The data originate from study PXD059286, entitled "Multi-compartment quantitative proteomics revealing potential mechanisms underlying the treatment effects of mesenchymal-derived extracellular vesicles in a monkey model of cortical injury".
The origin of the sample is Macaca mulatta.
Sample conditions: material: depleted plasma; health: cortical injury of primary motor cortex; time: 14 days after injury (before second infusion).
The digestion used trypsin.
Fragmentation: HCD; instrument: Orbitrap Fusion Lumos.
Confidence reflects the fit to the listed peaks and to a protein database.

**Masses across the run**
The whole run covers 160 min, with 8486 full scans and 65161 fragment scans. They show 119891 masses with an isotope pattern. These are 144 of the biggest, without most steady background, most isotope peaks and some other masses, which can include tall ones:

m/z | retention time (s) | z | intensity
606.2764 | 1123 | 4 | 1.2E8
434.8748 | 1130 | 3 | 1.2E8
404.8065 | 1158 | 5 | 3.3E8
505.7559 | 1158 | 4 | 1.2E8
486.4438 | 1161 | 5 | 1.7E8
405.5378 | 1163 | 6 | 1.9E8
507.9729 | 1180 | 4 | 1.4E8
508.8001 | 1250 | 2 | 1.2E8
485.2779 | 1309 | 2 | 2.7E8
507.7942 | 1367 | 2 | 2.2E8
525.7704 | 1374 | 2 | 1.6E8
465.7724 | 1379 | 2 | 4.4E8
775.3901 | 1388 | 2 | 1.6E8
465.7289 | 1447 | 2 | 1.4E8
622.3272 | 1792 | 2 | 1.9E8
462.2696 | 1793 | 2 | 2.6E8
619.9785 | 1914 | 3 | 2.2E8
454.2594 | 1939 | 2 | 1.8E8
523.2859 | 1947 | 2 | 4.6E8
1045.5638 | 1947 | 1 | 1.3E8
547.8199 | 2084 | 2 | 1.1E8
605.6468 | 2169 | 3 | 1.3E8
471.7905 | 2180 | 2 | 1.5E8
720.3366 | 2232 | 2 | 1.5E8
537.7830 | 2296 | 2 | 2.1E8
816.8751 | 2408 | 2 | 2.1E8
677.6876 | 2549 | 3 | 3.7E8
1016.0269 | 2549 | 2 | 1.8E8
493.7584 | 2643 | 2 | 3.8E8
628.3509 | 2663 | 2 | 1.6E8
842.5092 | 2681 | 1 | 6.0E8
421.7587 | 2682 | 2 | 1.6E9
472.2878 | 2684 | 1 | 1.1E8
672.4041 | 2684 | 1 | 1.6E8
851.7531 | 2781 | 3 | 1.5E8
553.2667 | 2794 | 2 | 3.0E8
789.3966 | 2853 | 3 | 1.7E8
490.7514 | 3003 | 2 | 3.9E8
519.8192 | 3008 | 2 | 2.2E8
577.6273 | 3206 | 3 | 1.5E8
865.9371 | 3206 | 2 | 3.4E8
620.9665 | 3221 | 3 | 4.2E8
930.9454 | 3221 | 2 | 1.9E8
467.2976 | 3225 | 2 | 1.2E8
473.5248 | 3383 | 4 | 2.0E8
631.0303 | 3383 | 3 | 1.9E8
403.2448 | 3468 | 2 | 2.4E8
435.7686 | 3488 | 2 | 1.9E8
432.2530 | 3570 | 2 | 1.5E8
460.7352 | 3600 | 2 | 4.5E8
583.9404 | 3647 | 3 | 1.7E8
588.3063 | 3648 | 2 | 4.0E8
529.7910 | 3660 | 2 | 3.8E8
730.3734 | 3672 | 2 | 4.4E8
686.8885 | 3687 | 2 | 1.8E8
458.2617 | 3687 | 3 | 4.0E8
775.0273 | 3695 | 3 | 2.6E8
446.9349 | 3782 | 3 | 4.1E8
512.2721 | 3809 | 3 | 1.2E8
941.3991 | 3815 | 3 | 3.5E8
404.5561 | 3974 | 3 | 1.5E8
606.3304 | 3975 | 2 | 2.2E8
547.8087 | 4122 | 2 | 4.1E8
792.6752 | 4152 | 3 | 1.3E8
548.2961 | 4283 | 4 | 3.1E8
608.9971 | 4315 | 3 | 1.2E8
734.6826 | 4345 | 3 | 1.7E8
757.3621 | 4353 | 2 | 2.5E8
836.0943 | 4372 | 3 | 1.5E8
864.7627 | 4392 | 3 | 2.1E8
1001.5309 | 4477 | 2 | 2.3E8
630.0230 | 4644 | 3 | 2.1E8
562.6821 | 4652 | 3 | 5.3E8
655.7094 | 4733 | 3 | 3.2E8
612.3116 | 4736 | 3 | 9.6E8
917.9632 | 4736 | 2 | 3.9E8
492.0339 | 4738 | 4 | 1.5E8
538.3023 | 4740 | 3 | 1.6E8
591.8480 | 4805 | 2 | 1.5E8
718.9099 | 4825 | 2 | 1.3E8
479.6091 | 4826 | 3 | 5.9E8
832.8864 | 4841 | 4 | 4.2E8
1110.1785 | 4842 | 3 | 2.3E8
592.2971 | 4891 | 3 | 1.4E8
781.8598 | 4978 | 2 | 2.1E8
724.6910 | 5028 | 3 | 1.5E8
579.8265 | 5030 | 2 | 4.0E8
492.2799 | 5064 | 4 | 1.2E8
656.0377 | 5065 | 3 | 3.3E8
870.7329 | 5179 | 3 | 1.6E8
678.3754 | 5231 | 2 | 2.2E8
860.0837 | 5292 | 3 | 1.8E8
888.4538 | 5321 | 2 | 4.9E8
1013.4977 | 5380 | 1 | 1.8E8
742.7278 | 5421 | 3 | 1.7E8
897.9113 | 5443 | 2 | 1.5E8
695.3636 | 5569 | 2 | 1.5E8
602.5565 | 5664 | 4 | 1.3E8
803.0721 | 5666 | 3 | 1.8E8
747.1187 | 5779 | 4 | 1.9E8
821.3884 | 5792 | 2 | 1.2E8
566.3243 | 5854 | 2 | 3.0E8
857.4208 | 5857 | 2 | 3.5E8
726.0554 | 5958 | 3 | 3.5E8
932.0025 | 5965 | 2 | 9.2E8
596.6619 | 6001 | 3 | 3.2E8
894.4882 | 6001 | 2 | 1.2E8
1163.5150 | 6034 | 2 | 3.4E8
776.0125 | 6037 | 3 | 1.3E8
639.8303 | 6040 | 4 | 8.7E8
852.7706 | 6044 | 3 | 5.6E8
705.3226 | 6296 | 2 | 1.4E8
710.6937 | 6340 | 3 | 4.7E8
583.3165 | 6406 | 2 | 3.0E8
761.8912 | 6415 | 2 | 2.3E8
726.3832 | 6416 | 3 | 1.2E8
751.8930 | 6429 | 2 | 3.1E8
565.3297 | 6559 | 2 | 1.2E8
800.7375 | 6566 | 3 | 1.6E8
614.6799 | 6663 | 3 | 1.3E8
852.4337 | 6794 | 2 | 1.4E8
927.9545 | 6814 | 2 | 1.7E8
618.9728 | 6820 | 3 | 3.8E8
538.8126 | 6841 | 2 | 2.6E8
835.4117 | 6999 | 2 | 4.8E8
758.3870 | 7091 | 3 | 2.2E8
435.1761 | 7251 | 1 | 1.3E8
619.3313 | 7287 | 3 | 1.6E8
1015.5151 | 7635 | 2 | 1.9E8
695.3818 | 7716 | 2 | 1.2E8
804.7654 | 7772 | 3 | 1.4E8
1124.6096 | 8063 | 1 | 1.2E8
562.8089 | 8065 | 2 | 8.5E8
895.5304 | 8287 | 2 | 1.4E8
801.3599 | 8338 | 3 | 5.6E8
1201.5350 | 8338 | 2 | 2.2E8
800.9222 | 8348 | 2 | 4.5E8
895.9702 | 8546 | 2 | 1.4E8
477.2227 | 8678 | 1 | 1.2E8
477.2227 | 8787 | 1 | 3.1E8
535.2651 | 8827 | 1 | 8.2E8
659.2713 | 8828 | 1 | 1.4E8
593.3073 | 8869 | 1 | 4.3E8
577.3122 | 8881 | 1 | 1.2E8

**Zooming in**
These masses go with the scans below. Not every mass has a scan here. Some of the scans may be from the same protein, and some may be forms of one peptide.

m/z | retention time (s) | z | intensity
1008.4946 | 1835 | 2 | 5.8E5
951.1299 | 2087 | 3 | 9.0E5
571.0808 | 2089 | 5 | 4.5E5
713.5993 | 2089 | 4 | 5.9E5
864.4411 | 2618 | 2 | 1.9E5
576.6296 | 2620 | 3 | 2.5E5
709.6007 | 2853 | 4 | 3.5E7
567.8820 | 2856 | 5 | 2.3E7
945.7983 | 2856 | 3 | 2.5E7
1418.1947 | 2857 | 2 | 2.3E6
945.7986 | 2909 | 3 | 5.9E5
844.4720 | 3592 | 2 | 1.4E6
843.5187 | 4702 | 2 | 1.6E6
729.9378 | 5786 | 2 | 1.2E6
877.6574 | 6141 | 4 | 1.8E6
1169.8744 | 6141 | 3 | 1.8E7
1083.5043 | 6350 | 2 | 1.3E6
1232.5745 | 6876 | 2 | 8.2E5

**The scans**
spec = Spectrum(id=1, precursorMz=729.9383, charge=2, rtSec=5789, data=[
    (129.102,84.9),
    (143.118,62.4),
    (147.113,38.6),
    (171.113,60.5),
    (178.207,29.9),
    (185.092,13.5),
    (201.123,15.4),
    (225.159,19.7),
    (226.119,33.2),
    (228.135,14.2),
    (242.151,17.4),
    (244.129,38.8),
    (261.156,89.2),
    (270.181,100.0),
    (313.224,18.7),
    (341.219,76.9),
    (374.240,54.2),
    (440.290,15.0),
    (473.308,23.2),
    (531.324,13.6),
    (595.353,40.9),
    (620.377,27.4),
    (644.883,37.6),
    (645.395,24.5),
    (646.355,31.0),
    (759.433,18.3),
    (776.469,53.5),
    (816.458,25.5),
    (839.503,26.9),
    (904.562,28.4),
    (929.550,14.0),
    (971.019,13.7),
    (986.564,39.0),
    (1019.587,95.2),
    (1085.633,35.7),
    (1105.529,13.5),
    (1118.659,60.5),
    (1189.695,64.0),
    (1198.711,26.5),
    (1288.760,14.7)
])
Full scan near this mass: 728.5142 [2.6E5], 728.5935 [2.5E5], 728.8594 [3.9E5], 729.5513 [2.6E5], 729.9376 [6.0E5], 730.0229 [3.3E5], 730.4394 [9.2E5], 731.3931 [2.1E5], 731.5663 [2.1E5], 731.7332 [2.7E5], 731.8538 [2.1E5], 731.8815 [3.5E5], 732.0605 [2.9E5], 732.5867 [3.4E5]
Peptide: GLVAVDKGVFVLNK (prob. 99%)
Identified fragments:
129.10 y1-H2O
143.12 a2
147.11 y1
171.11 b2
228.14 int(LN)
244.13 y2-NH3
261.16 y2
270.18 b3
313.22 a4
341.22 b4
374.24 y3
440.29 b5
473.31 y4
595.35 y11++
620.38 y5
644.88 y12++
759.43 y7-NH3
776.47 y7
839.50 b9
904.56 y8
986.56 b10
1019.59 y9
1085.63 b11
1118.66 y10
1189.70 y11
1198.71 b12
1288.76 y12

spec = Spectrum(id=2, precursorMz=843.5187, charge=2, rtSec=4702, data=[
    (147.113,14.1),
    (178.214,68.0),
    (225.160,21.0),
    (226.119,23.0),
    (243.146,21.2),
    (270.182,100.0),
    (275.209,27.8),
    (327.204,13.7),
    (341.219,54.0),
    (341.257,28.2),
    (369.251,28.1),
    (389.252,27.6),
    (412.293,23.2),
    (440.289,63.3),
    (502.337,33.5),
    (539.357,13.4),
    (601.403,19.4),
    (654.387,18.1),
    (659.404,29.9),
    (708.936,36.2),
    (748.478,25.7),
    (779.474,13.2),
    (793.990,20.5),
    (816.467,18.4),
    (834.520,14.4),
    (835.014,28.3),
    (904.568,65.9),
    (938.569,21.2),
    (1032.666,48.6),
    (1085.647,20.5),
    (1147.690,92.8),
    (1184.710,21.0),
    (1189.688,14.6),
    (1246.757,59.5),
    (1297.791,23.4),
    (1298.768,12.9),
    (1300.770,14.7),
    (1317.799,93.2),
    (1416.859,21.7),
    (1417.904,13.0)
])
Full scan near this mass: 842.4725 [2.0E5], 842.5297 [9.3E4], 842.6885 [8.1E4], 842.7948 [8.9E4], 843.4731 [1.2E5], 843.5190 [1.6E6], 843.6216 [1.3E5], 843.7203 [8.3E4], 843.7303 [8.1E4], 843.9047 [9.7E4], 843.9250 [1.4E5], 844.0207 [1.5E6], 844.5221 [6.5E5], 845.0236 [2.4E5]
Against scan 1, the neutral mass is about 227.16 Da heavier. Recurring here: that scan's y1. Moved by the same mass, divided by the ion's charge: scan 1's y3 to 601.40 (y5 here), y9 to 1246.76 (y11 here), y11 to 1416.86 (y13 here), y11++ to 708.94 (y13++ here).
Peptide: VGLVAVDKGVFVLNKK (prob. 99%)
Identified fragments:
147.11 y1
243.15 int(NK)
270.18 b3
275.21 y2
327.20 int(VLN)
341.22 int(GLVA)
341.26 a4
369.25 b4
389.25 y3
412.29 a5
440.29 b5
502.34 y4
539.36 b6
601.40 y5
654.39 b7
659.40 y12++
708.94 y13++
748.48 y6
793.99 y15++
834.52 p-H2O++
835.01 p-NH3++
904.57 y8
938.57 b10
1032.67 y9
1085.65 b11
1147.69 y10
1184.71 b12
1246.76 y11
1297.79 b13
1300.77 y12-NH3
1317.80 y12
1416.86 y13

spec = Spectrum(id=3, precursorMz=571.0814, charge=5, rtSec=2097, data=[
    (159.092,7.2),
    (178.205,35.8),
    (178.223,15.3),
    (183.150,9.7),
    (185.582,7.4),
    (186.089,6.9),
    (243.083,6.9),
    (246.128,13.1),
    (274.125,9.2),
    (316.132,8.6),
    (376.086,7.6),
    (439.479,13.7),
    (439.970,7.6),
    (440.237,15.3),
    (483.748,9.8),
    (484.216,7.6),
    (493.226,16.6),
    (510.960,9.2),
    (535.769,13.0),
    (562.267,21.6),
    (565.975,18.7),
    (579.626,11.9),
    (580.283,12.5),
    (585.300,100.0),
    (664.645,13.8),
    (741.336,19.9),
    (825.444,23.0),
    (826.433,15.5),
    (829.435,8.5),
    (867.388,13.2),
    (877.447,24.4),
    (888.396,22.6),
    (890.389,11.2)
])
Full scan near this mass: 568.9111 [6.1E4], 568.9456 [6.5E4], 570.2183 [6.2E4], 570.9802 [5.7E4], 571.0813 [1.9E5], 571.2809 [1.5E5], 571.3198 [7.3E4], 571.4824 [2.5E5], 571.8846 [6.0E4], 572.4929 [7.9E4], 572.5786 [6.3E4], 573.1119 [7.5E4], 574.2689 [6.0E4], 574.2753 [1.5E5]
Peptide: SGQSEDRQPLPGQQM[+15.9949]TLKIEGDHGAR (prob. 60%)
Identified fragments:
440.24 y4
484.22 b9-H2O++
493.23 b9++
585.30 y16+++
741.34 y7
877.45 y16++
888.40 b8

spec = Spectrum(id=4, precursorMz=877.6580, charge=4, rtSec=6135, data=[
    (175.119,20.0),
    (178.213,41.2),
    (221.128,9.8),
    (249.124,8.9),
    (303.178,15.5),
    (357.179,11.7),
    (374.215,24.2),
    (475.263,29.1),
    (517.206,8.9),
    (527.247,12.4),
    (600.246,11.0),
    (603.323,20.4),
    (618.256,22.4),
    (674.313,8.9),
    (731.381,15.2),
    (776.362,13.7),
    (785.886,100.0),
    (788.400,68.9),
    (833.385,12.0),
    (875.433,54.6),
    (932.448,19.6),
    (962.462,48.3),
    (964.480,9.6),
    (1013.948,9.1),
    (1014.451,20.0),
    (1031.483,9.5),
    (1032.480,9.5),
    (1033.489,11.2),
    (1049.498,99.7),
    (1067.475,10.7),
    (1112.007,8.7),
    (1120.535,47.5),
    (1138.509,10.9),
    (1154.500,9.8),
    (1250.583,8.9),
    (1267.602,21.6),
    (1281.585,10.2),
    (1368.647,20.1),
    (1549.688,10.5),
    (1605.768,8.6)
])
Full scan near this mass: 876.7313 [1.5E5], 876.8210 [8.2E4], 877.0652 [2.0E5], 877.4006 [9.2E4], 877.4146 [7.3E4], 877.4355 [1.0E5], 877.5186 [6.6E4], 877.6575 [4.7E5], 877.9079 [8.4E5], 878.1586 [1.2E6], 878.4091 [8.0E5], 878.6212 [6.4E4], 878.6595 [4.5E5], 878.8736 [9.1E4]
Peptide: ADIGC[+57.0215]TPGSGKDYAGVFSDAGLTFASSSGQQTAQR (prob. 99%)
Identified fragments:
175.12 y1
221.13 int(TF-CO)
249.12 int(TF)
303.18 y2
357.18 b4
374.22 y3
475.26 y4
517.21 b5
600.25 b6-H2O
603.32 y5
618.26 b6
731.38 y6
788.40 y7
875.43 y8
962.46 y9
1013.95 b21++
1014.45 b21++ isotope
1031.48 y10-H2O
1032.48 y10-NH3
1033.49 y10-NH3 isotope
1049.50 y10
1112.01 b23-H2O++
1120.54 y11
1250.58 y12-NH3
1267.60 y12
1368.65 y13
1549.69 b16

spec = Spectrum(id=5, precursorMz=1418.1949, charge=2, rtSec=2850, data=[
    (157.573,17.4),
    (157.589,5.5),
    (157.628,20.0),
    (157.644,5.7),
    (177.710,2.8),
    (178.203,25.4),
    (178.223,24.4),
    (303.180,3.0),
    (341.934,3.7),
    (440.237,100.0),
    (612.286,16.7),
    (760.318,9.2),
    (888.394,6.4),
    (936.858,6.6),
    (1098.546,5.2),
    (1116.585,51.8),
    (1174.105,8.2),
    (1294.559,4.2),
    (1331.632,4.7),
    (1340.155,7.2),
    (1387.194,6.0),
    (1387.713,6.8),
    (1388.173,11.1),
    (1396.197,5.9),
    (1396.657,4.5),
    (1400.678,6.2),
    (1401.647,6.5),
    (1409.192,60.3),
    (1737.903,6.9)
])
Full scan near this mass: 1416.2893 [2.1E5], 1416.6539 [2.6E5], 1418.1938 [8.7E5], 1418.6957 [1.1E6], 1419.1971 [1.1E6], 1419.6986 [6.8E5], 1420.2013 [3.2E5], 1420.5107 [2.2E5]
Peptide: SGQSEDRQPLPGQQMTLKIEGDHGAR (prob. 90%)
Identified fragments:
303.18 y3
440.24 y4
612.29 y6
760.32 b7
888.39 b8
1116.59 y20++
1174.11 y21++
1409.19 p-H2O++
1737.90 y16

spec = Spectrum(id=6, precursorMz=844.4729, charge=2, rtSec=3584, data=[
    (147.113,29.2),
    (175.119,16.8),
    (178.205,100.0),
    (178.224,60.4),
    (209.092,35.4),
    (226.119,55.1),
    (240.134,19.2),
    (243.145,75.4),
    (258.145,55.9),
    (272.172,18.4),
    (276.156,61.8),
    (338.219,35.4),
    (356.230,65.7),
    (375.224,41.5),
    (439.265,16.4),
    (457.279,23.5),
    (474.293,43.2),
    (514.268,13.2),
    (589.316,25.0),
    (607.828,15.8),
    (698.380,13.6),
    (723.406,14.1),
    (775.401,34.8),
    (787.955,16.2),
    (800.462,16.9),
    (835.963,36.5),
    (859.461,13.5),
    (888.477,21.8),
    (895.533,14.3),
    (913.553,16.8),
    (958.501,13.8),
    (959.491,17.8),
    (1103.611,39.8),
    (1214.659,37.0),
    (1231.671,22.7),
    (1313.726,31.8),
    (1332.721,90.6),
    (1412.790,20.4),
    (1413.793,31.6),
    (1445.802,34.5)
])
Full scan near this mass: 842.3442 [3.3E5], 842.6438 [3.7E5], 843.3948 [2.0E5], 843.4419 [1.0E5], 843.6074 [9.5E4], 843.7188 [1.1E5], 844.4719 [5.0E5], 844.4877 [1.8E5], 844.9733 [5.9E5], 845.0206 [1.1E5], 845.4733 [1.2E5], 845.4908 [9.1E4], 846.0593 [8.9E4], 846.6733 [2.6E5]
Peptide: NKLTQSKIWDVVEK (prob. 99%)
Identified fragments:
147.11 y1
226.12 b2-NH3
243.15 b2
258.15 y2-H2O
276.16 y2
338.22 b3-H2O
356.23 b3
375.22 y3
439.27 b4-H2O
457.28 b4
474.29 y4
514.27 int(IWDV)
589.32 y5
607.83 b10++
698.38 b12-NH3++
723.41 y12++
775.40 y6
800.46 b7
835.96 p-NH3++
888.48 y7
895.53 b8-H2O
913.55 b8
1103.61 y9
1214.66 b10
1231.67 y10
1313.73 b11
1332.72 y11
1412.79 b12
1413.79 b12 isotope
1445.80 y12

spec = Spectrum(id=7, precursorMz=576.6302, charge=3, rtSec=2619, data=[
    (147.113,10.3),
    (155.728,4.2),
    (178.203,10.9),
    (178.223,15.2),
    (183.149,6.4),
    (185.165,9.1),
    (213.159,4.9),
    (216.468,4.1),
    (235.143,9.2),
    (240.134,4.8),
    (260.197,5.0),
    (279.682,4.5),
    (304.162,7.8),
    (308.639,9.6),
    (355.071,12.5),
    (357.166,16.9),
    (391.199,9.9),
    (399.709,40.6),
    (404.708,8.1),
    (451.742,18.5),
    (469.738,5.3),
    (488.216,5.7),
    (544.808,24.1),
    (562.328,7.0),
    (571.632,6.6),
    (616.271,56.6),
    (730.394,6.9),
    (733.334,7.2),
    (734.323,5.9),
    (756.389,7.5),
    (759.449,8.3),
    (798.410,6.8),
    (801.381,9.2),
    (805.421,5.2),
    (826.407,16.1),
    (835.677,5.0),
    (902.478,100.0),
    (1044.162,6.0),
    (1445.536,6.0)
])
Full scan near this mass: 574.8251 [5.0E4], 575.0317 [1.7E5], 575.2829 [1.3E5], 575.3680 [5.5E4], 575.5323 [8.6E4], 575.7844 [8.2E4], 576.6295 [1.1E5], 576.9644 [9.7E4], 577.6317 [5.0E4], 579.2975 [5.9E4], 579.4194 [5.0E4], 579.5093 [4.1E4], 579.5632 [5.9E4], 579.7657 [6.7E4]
Peptide: SEDRQPLPGQQMTLK (prob. 99%)
Identified fragments:
147.11 y1
260.20 y2
308.64 b5++
357.17 b6++
404.71 b7-H2O++
451.74 y8++
488.22 b4
616.27 b5
730.39 y6-H2O
798.41 a7
805.42 y7
826.41 b7
902.48 y8

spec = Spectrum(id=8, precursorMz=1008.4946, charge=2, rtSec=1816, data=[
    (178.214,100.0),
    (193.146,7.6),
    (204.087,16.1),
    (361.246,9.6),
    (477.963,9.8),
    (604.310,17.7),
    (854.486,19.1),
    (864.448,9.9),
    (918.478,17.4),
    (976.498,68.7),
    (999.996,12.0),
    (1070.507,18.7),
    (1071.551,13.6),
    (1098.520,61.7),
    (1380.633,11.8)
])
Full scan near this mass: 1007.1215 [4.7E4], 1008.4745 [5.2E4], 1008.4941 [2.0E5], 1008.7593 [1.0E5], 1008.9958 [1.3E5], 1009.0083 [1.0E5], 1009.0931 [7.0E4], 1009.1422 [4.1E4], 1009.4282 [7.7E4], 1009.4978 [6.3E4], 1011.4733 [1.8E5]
Peptide: SGQSEDRQPLPGQQM[+15.9949]TLK (prob. 60%)
Identified fragments:
361.25 y3
918.48 y8
976.50 p-CH4SO++
1000.00 p-NH3++
1098.52 b10
1380.63 b13

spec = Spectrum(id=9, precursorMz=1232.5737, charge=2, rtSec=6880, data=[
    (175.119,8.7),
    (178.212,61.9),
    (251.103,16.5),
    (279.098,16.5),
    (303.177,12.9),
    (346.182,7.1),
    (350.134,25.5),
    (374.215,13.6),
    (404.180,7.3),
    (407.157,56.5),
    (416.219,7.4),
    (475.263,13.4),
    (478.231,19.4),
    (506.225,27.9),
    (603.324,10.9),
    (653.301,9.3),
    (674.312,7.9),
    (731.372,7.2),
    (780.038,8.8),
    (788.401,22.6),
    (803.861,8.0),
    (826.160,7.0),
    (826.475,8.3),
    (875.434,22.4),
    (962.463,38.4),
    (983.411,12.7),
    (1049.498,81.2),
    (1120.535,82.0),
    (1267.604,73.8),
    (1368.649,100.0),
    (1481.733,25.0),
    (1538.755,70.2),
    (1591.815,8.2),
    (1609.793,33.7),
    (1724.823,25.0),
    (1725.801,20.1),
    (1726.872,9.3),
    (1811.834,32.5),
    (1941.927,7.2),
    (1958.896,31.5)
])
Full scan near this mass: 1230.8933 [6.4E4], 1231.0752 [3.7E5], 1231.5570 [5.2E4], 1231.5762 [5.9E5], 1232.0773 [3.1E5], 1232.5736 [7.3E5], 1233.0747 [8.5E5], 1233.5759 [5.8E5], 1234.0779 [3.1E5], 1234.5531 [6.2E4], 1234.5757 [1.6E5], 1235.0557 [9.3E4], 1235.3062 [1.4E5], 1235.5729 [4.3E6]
Against scan 4, the neutral mass is about 1043.47 Da lighter. Recurring here: scan 4's y5, y7, y8, y9, y10, y11, y12 and y13. Moved by the same mass: that scan's b16 to 506.23 (b5 here).
Peptide: DYAGVFSDAGLTFASSSGQQTAQR (prob. 99%)
Identified fragments:
175.12 y1
251.10 a2
279.10 b2
303.18 y2
350.13 b3
374.22 y3
407.16 b4
475.26 y4
478.23 a5
506.23 b5
603.32 y5
788.40 y7
875.43 y8
962.46 y9
983.41 b10
1049.50 y10
1120.54 y11
1267.60 y12
1368.65 y13
1481.73 y14
1538.76 y15
1609.79 y16
1724.82 y17

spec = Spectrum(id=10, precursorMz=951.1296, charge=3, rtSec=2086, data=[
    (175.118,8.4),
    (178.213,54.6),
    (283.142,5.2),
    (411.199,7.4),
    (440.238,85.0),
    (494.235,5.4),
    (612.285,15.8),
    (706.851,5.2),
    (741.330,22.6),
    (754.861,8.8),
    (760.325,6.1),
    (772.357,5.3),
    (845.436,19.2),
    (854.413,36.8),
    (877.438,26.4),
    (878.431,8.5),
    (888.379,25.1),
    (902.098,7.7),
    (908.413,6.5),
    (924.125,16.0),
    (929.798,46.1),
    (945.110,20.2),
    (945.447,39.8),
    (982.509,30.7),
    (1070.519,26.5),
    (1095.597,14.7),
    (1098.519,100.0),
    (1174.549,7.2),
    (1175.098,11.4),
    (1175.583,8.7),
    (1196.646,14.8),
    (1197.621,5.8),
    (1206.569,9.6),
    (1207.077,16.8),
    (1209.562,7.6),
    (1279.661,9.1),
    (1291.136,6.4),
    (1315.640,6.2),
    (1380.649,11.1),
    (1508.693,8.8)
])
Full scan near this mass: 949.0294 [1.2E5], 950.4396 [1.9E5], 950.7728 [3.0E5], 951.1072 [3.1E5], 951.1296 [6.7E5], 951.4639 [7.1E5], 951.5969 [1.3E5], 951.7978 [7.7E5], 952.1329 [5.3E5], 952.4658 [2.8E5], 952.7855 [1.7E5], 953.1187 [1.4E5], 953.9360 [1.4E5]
Compared with scan 5, this peptide measures about 15.99 Da heavier. The peaks in common include that scan's b7, b8, y4 and y6.
Peptide: SGQSEDRQPLPGQQM[+15.9949]TLKIEGDHGAR (prob. 99%)
Identified fragments:
175.12 y1
283.14 int(PGQ)
411.20 int(PGQQ)
440.24 y4
612.29 y6
741.33 y7
754.86 b14++
760.33 b7
845.44 y16-CH4SO++
854.41 y8
877.44 y16++
888.38 b8
929.80 p-CH4SO+++
945.45 p-NH3+++
982.51 y9
1070.52 a10
1095.60 y10
1098.52 b10
1196.65 y11
1206.57 b22++
1207.08 b22++ isotope
1380.65 b13
1508.69 b14

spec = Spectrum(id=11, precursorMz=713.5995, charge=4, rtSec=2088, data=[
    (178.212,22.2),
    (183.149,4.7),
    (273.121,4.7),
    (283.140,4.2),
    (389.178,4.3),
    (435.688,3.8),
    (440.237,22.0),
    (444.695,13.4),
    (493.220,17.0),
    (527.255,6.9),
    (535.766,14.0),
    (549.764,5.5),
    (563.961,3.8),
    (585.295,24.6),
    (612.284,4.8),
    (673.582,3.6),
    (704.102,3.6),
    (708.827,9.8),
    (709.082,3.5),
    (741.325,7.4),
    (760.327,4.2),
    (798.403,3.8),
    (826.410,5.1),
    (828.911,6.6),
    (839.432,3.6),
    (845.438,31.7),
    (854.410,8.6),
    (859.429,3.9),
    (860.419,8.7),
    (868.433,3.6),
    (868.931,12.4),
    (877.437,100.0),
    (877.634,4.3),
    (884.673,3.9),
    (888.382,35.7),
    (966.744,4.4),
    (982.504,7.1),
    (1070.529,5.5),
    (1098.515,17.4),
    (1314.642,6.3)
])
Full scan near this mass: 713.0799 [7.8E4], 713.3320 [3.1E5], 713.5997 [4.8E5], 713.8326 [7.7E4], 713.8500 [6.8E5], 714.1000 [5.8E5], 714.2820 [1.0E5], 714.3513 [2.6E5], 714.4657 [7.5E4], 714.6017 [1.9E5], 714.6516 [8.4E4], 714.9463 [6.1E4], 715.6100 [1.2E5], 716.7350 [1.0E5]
The same neutral mass as scan 10, at another charge and at about the same time. Recurring here: that scan's b8, b10, y4, y6, y7, y8, y9 and y16++.
Peptide: SGQSEDRQPLPGQQM[+15.9949]TLKIEGDHGAR (prob. 90%)
Identified fragments:
273.12 b3
283.14 int(PGQ)
435.69 b8-H2O++
440.24 y4
444.70 b8++
493.22 b9++
549.76 b10++
585.30 y16+++
612.28 y6
741.33 y7
760.33 b7
828.91 y15++
845.44 y16-CH4SO++
854.41 y8
860.42 y23+++
868.43 y16-H2O++
868.93 y16-NH3++
877.44 y16++
888.38 b8
982.50 y9
1070.53 a10
1098.52 b10

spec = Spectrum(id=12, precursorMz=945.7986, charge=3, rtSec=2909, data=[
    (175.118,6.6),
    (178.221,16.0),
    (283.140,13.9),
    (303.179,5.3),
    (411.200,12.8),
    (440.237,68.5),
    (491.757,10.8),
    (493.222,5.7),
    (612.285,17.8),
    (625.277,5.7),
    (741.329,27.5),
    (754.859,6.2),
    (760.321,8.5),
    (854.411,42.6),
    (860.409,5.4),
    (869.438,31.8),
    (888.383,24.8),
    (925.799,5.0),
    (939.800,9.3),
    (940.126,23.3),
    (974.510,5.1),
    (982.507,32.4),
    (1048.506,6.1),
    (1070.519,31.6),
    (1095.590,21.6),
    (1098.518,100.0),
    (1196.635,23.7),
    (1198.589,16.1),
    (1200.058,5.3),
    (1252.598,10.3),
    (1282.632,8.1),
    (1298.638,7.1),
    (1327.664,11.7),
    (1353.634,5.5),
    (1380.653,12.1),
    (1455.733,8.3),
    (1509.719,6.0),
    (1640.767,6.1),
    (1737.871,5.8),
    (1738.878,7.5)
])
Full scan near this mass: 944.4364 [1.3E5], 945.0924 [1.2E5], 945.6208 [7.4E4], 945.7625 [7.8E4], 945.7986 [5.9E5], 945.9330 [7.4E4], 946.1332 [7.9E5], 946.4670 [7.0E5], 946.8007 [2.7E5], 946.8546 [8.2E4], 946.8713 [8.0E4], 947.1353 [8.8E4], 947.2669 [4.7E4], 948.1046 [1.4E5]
Same neutral mass as scan 5, in a different charge state. Shared peaks include scan 5's b7, b8, y3, y4, y6 and y16.
Peptide: SGQSEDRQPLPGQQMTLKIEGDHGAR (prob. 99%)
Identified fragments:
175.12 y1
283.14 int(PGQ)
303.18 y3
411.20 int(PGQQ)
440.24 y4
491.76 y9++
493.22 b9++
612.29 y6
741.33 y7
754.86 b14++
760.32 b7
854.41 y8
869.44 y16++
888.38 b8
939.80 p-H2O+++
940.13 p-NH3+++
974.51 y18++
982.51 y9
1070.52 a10
1095.59 y10
1098.52 b10
1196.64 y11
1198.59 b22++
1252.60 b12
1380.65 b13
1455.73 y13
1737.87 y16
1738.88 y16 isotope

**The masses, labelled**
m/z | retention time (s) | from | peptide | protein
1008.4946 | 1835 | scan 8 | SGQSEDRQPLPGQQM[+15.9949]TLK (uncertain) | Complement C3 (H9EXI6), if the peptide is right
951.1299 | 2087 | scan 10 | SGQSEDRQPLPGQQM[+15.9949]TLKIEGDHGAR | Complement C3 (H9EXI6)
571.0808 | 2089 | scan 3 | SGQSEDRQPLPGQQM[+15.9949]TLKIEGDHGAR (uncertain) | Complement C3 (H9EXI6), if the peptide is right
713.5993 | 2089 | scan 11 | SGQSEDRQPLPGQQM[+15.9949]TLKIEGDHGAR | Complement C3 (H9EXI6)
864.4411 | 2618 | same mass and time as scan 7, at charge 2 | SEDRQPLPGQQMTLK | Complement C3 (H9EXI6)
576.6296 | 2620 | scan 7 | SEDRQPLPGQQMTLK | Complement C3 (H9EXI6)
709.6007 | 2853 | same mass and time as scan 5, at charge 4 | SGQSEDRQPLPGQQMTLKIEGDHGAR | Complement C3 (H9EXI6)
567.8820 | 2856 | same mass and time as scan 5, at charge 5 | SGQSEDRQPLPGQQMTLKIEGDHGAR | Complement C3 (H9EXI6)
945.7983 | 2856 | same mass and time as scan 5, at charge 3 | SGQSEDRQPLPGQQMTLKIEGDHGAR | Complement C3 (H9EXI6)
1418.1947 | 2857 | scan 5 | SGQSEDRQPLPGQQMTLKIEGDHGAR | Complement C3 (H9EXI6)
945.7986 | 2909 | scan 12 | SGQSEDRQPLPGQQMTLKIEGDHGAR | Complement C3 (H9EXI6)
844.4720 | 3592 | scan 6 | NKLTQSKIWDVVEK | Complement C3 (H9EXI6)
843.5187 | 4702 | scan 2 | VGLVAVDKGVFVLNKK | Complement C3 (H9EXI6)
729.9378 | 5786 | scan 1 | GLVAVDKGVFVLNK | Complement C3 (H9EXI6)
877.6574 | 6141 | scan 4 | ADIGC[+57.0215]TPGSGKDYAGVFSDAGLTFASSSGQQTAQR | Complement C3 (H9EXI6)
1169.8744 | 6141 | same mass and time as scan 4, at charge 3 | ADIGC[+57.0215]TPGSGKDYAGVFSDAGLTFASSSGQQTAQR | Complement C3 (H9EXI6)
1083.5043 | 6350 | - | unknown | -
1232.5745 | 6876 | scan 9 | DYAGVFSDAGLTFASSSGQQTAQR | Complement C3 (H9EXI6)

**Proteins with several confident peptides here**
- Scans 1, 2, 4, 5, 6, 7, 9, 10, 11 and 12: 7 peptides of Complement C3 (C3, H9EXI6). These scans cover residues 567-657 of its 1663 residues. Scans 3 and 8 may belong here too.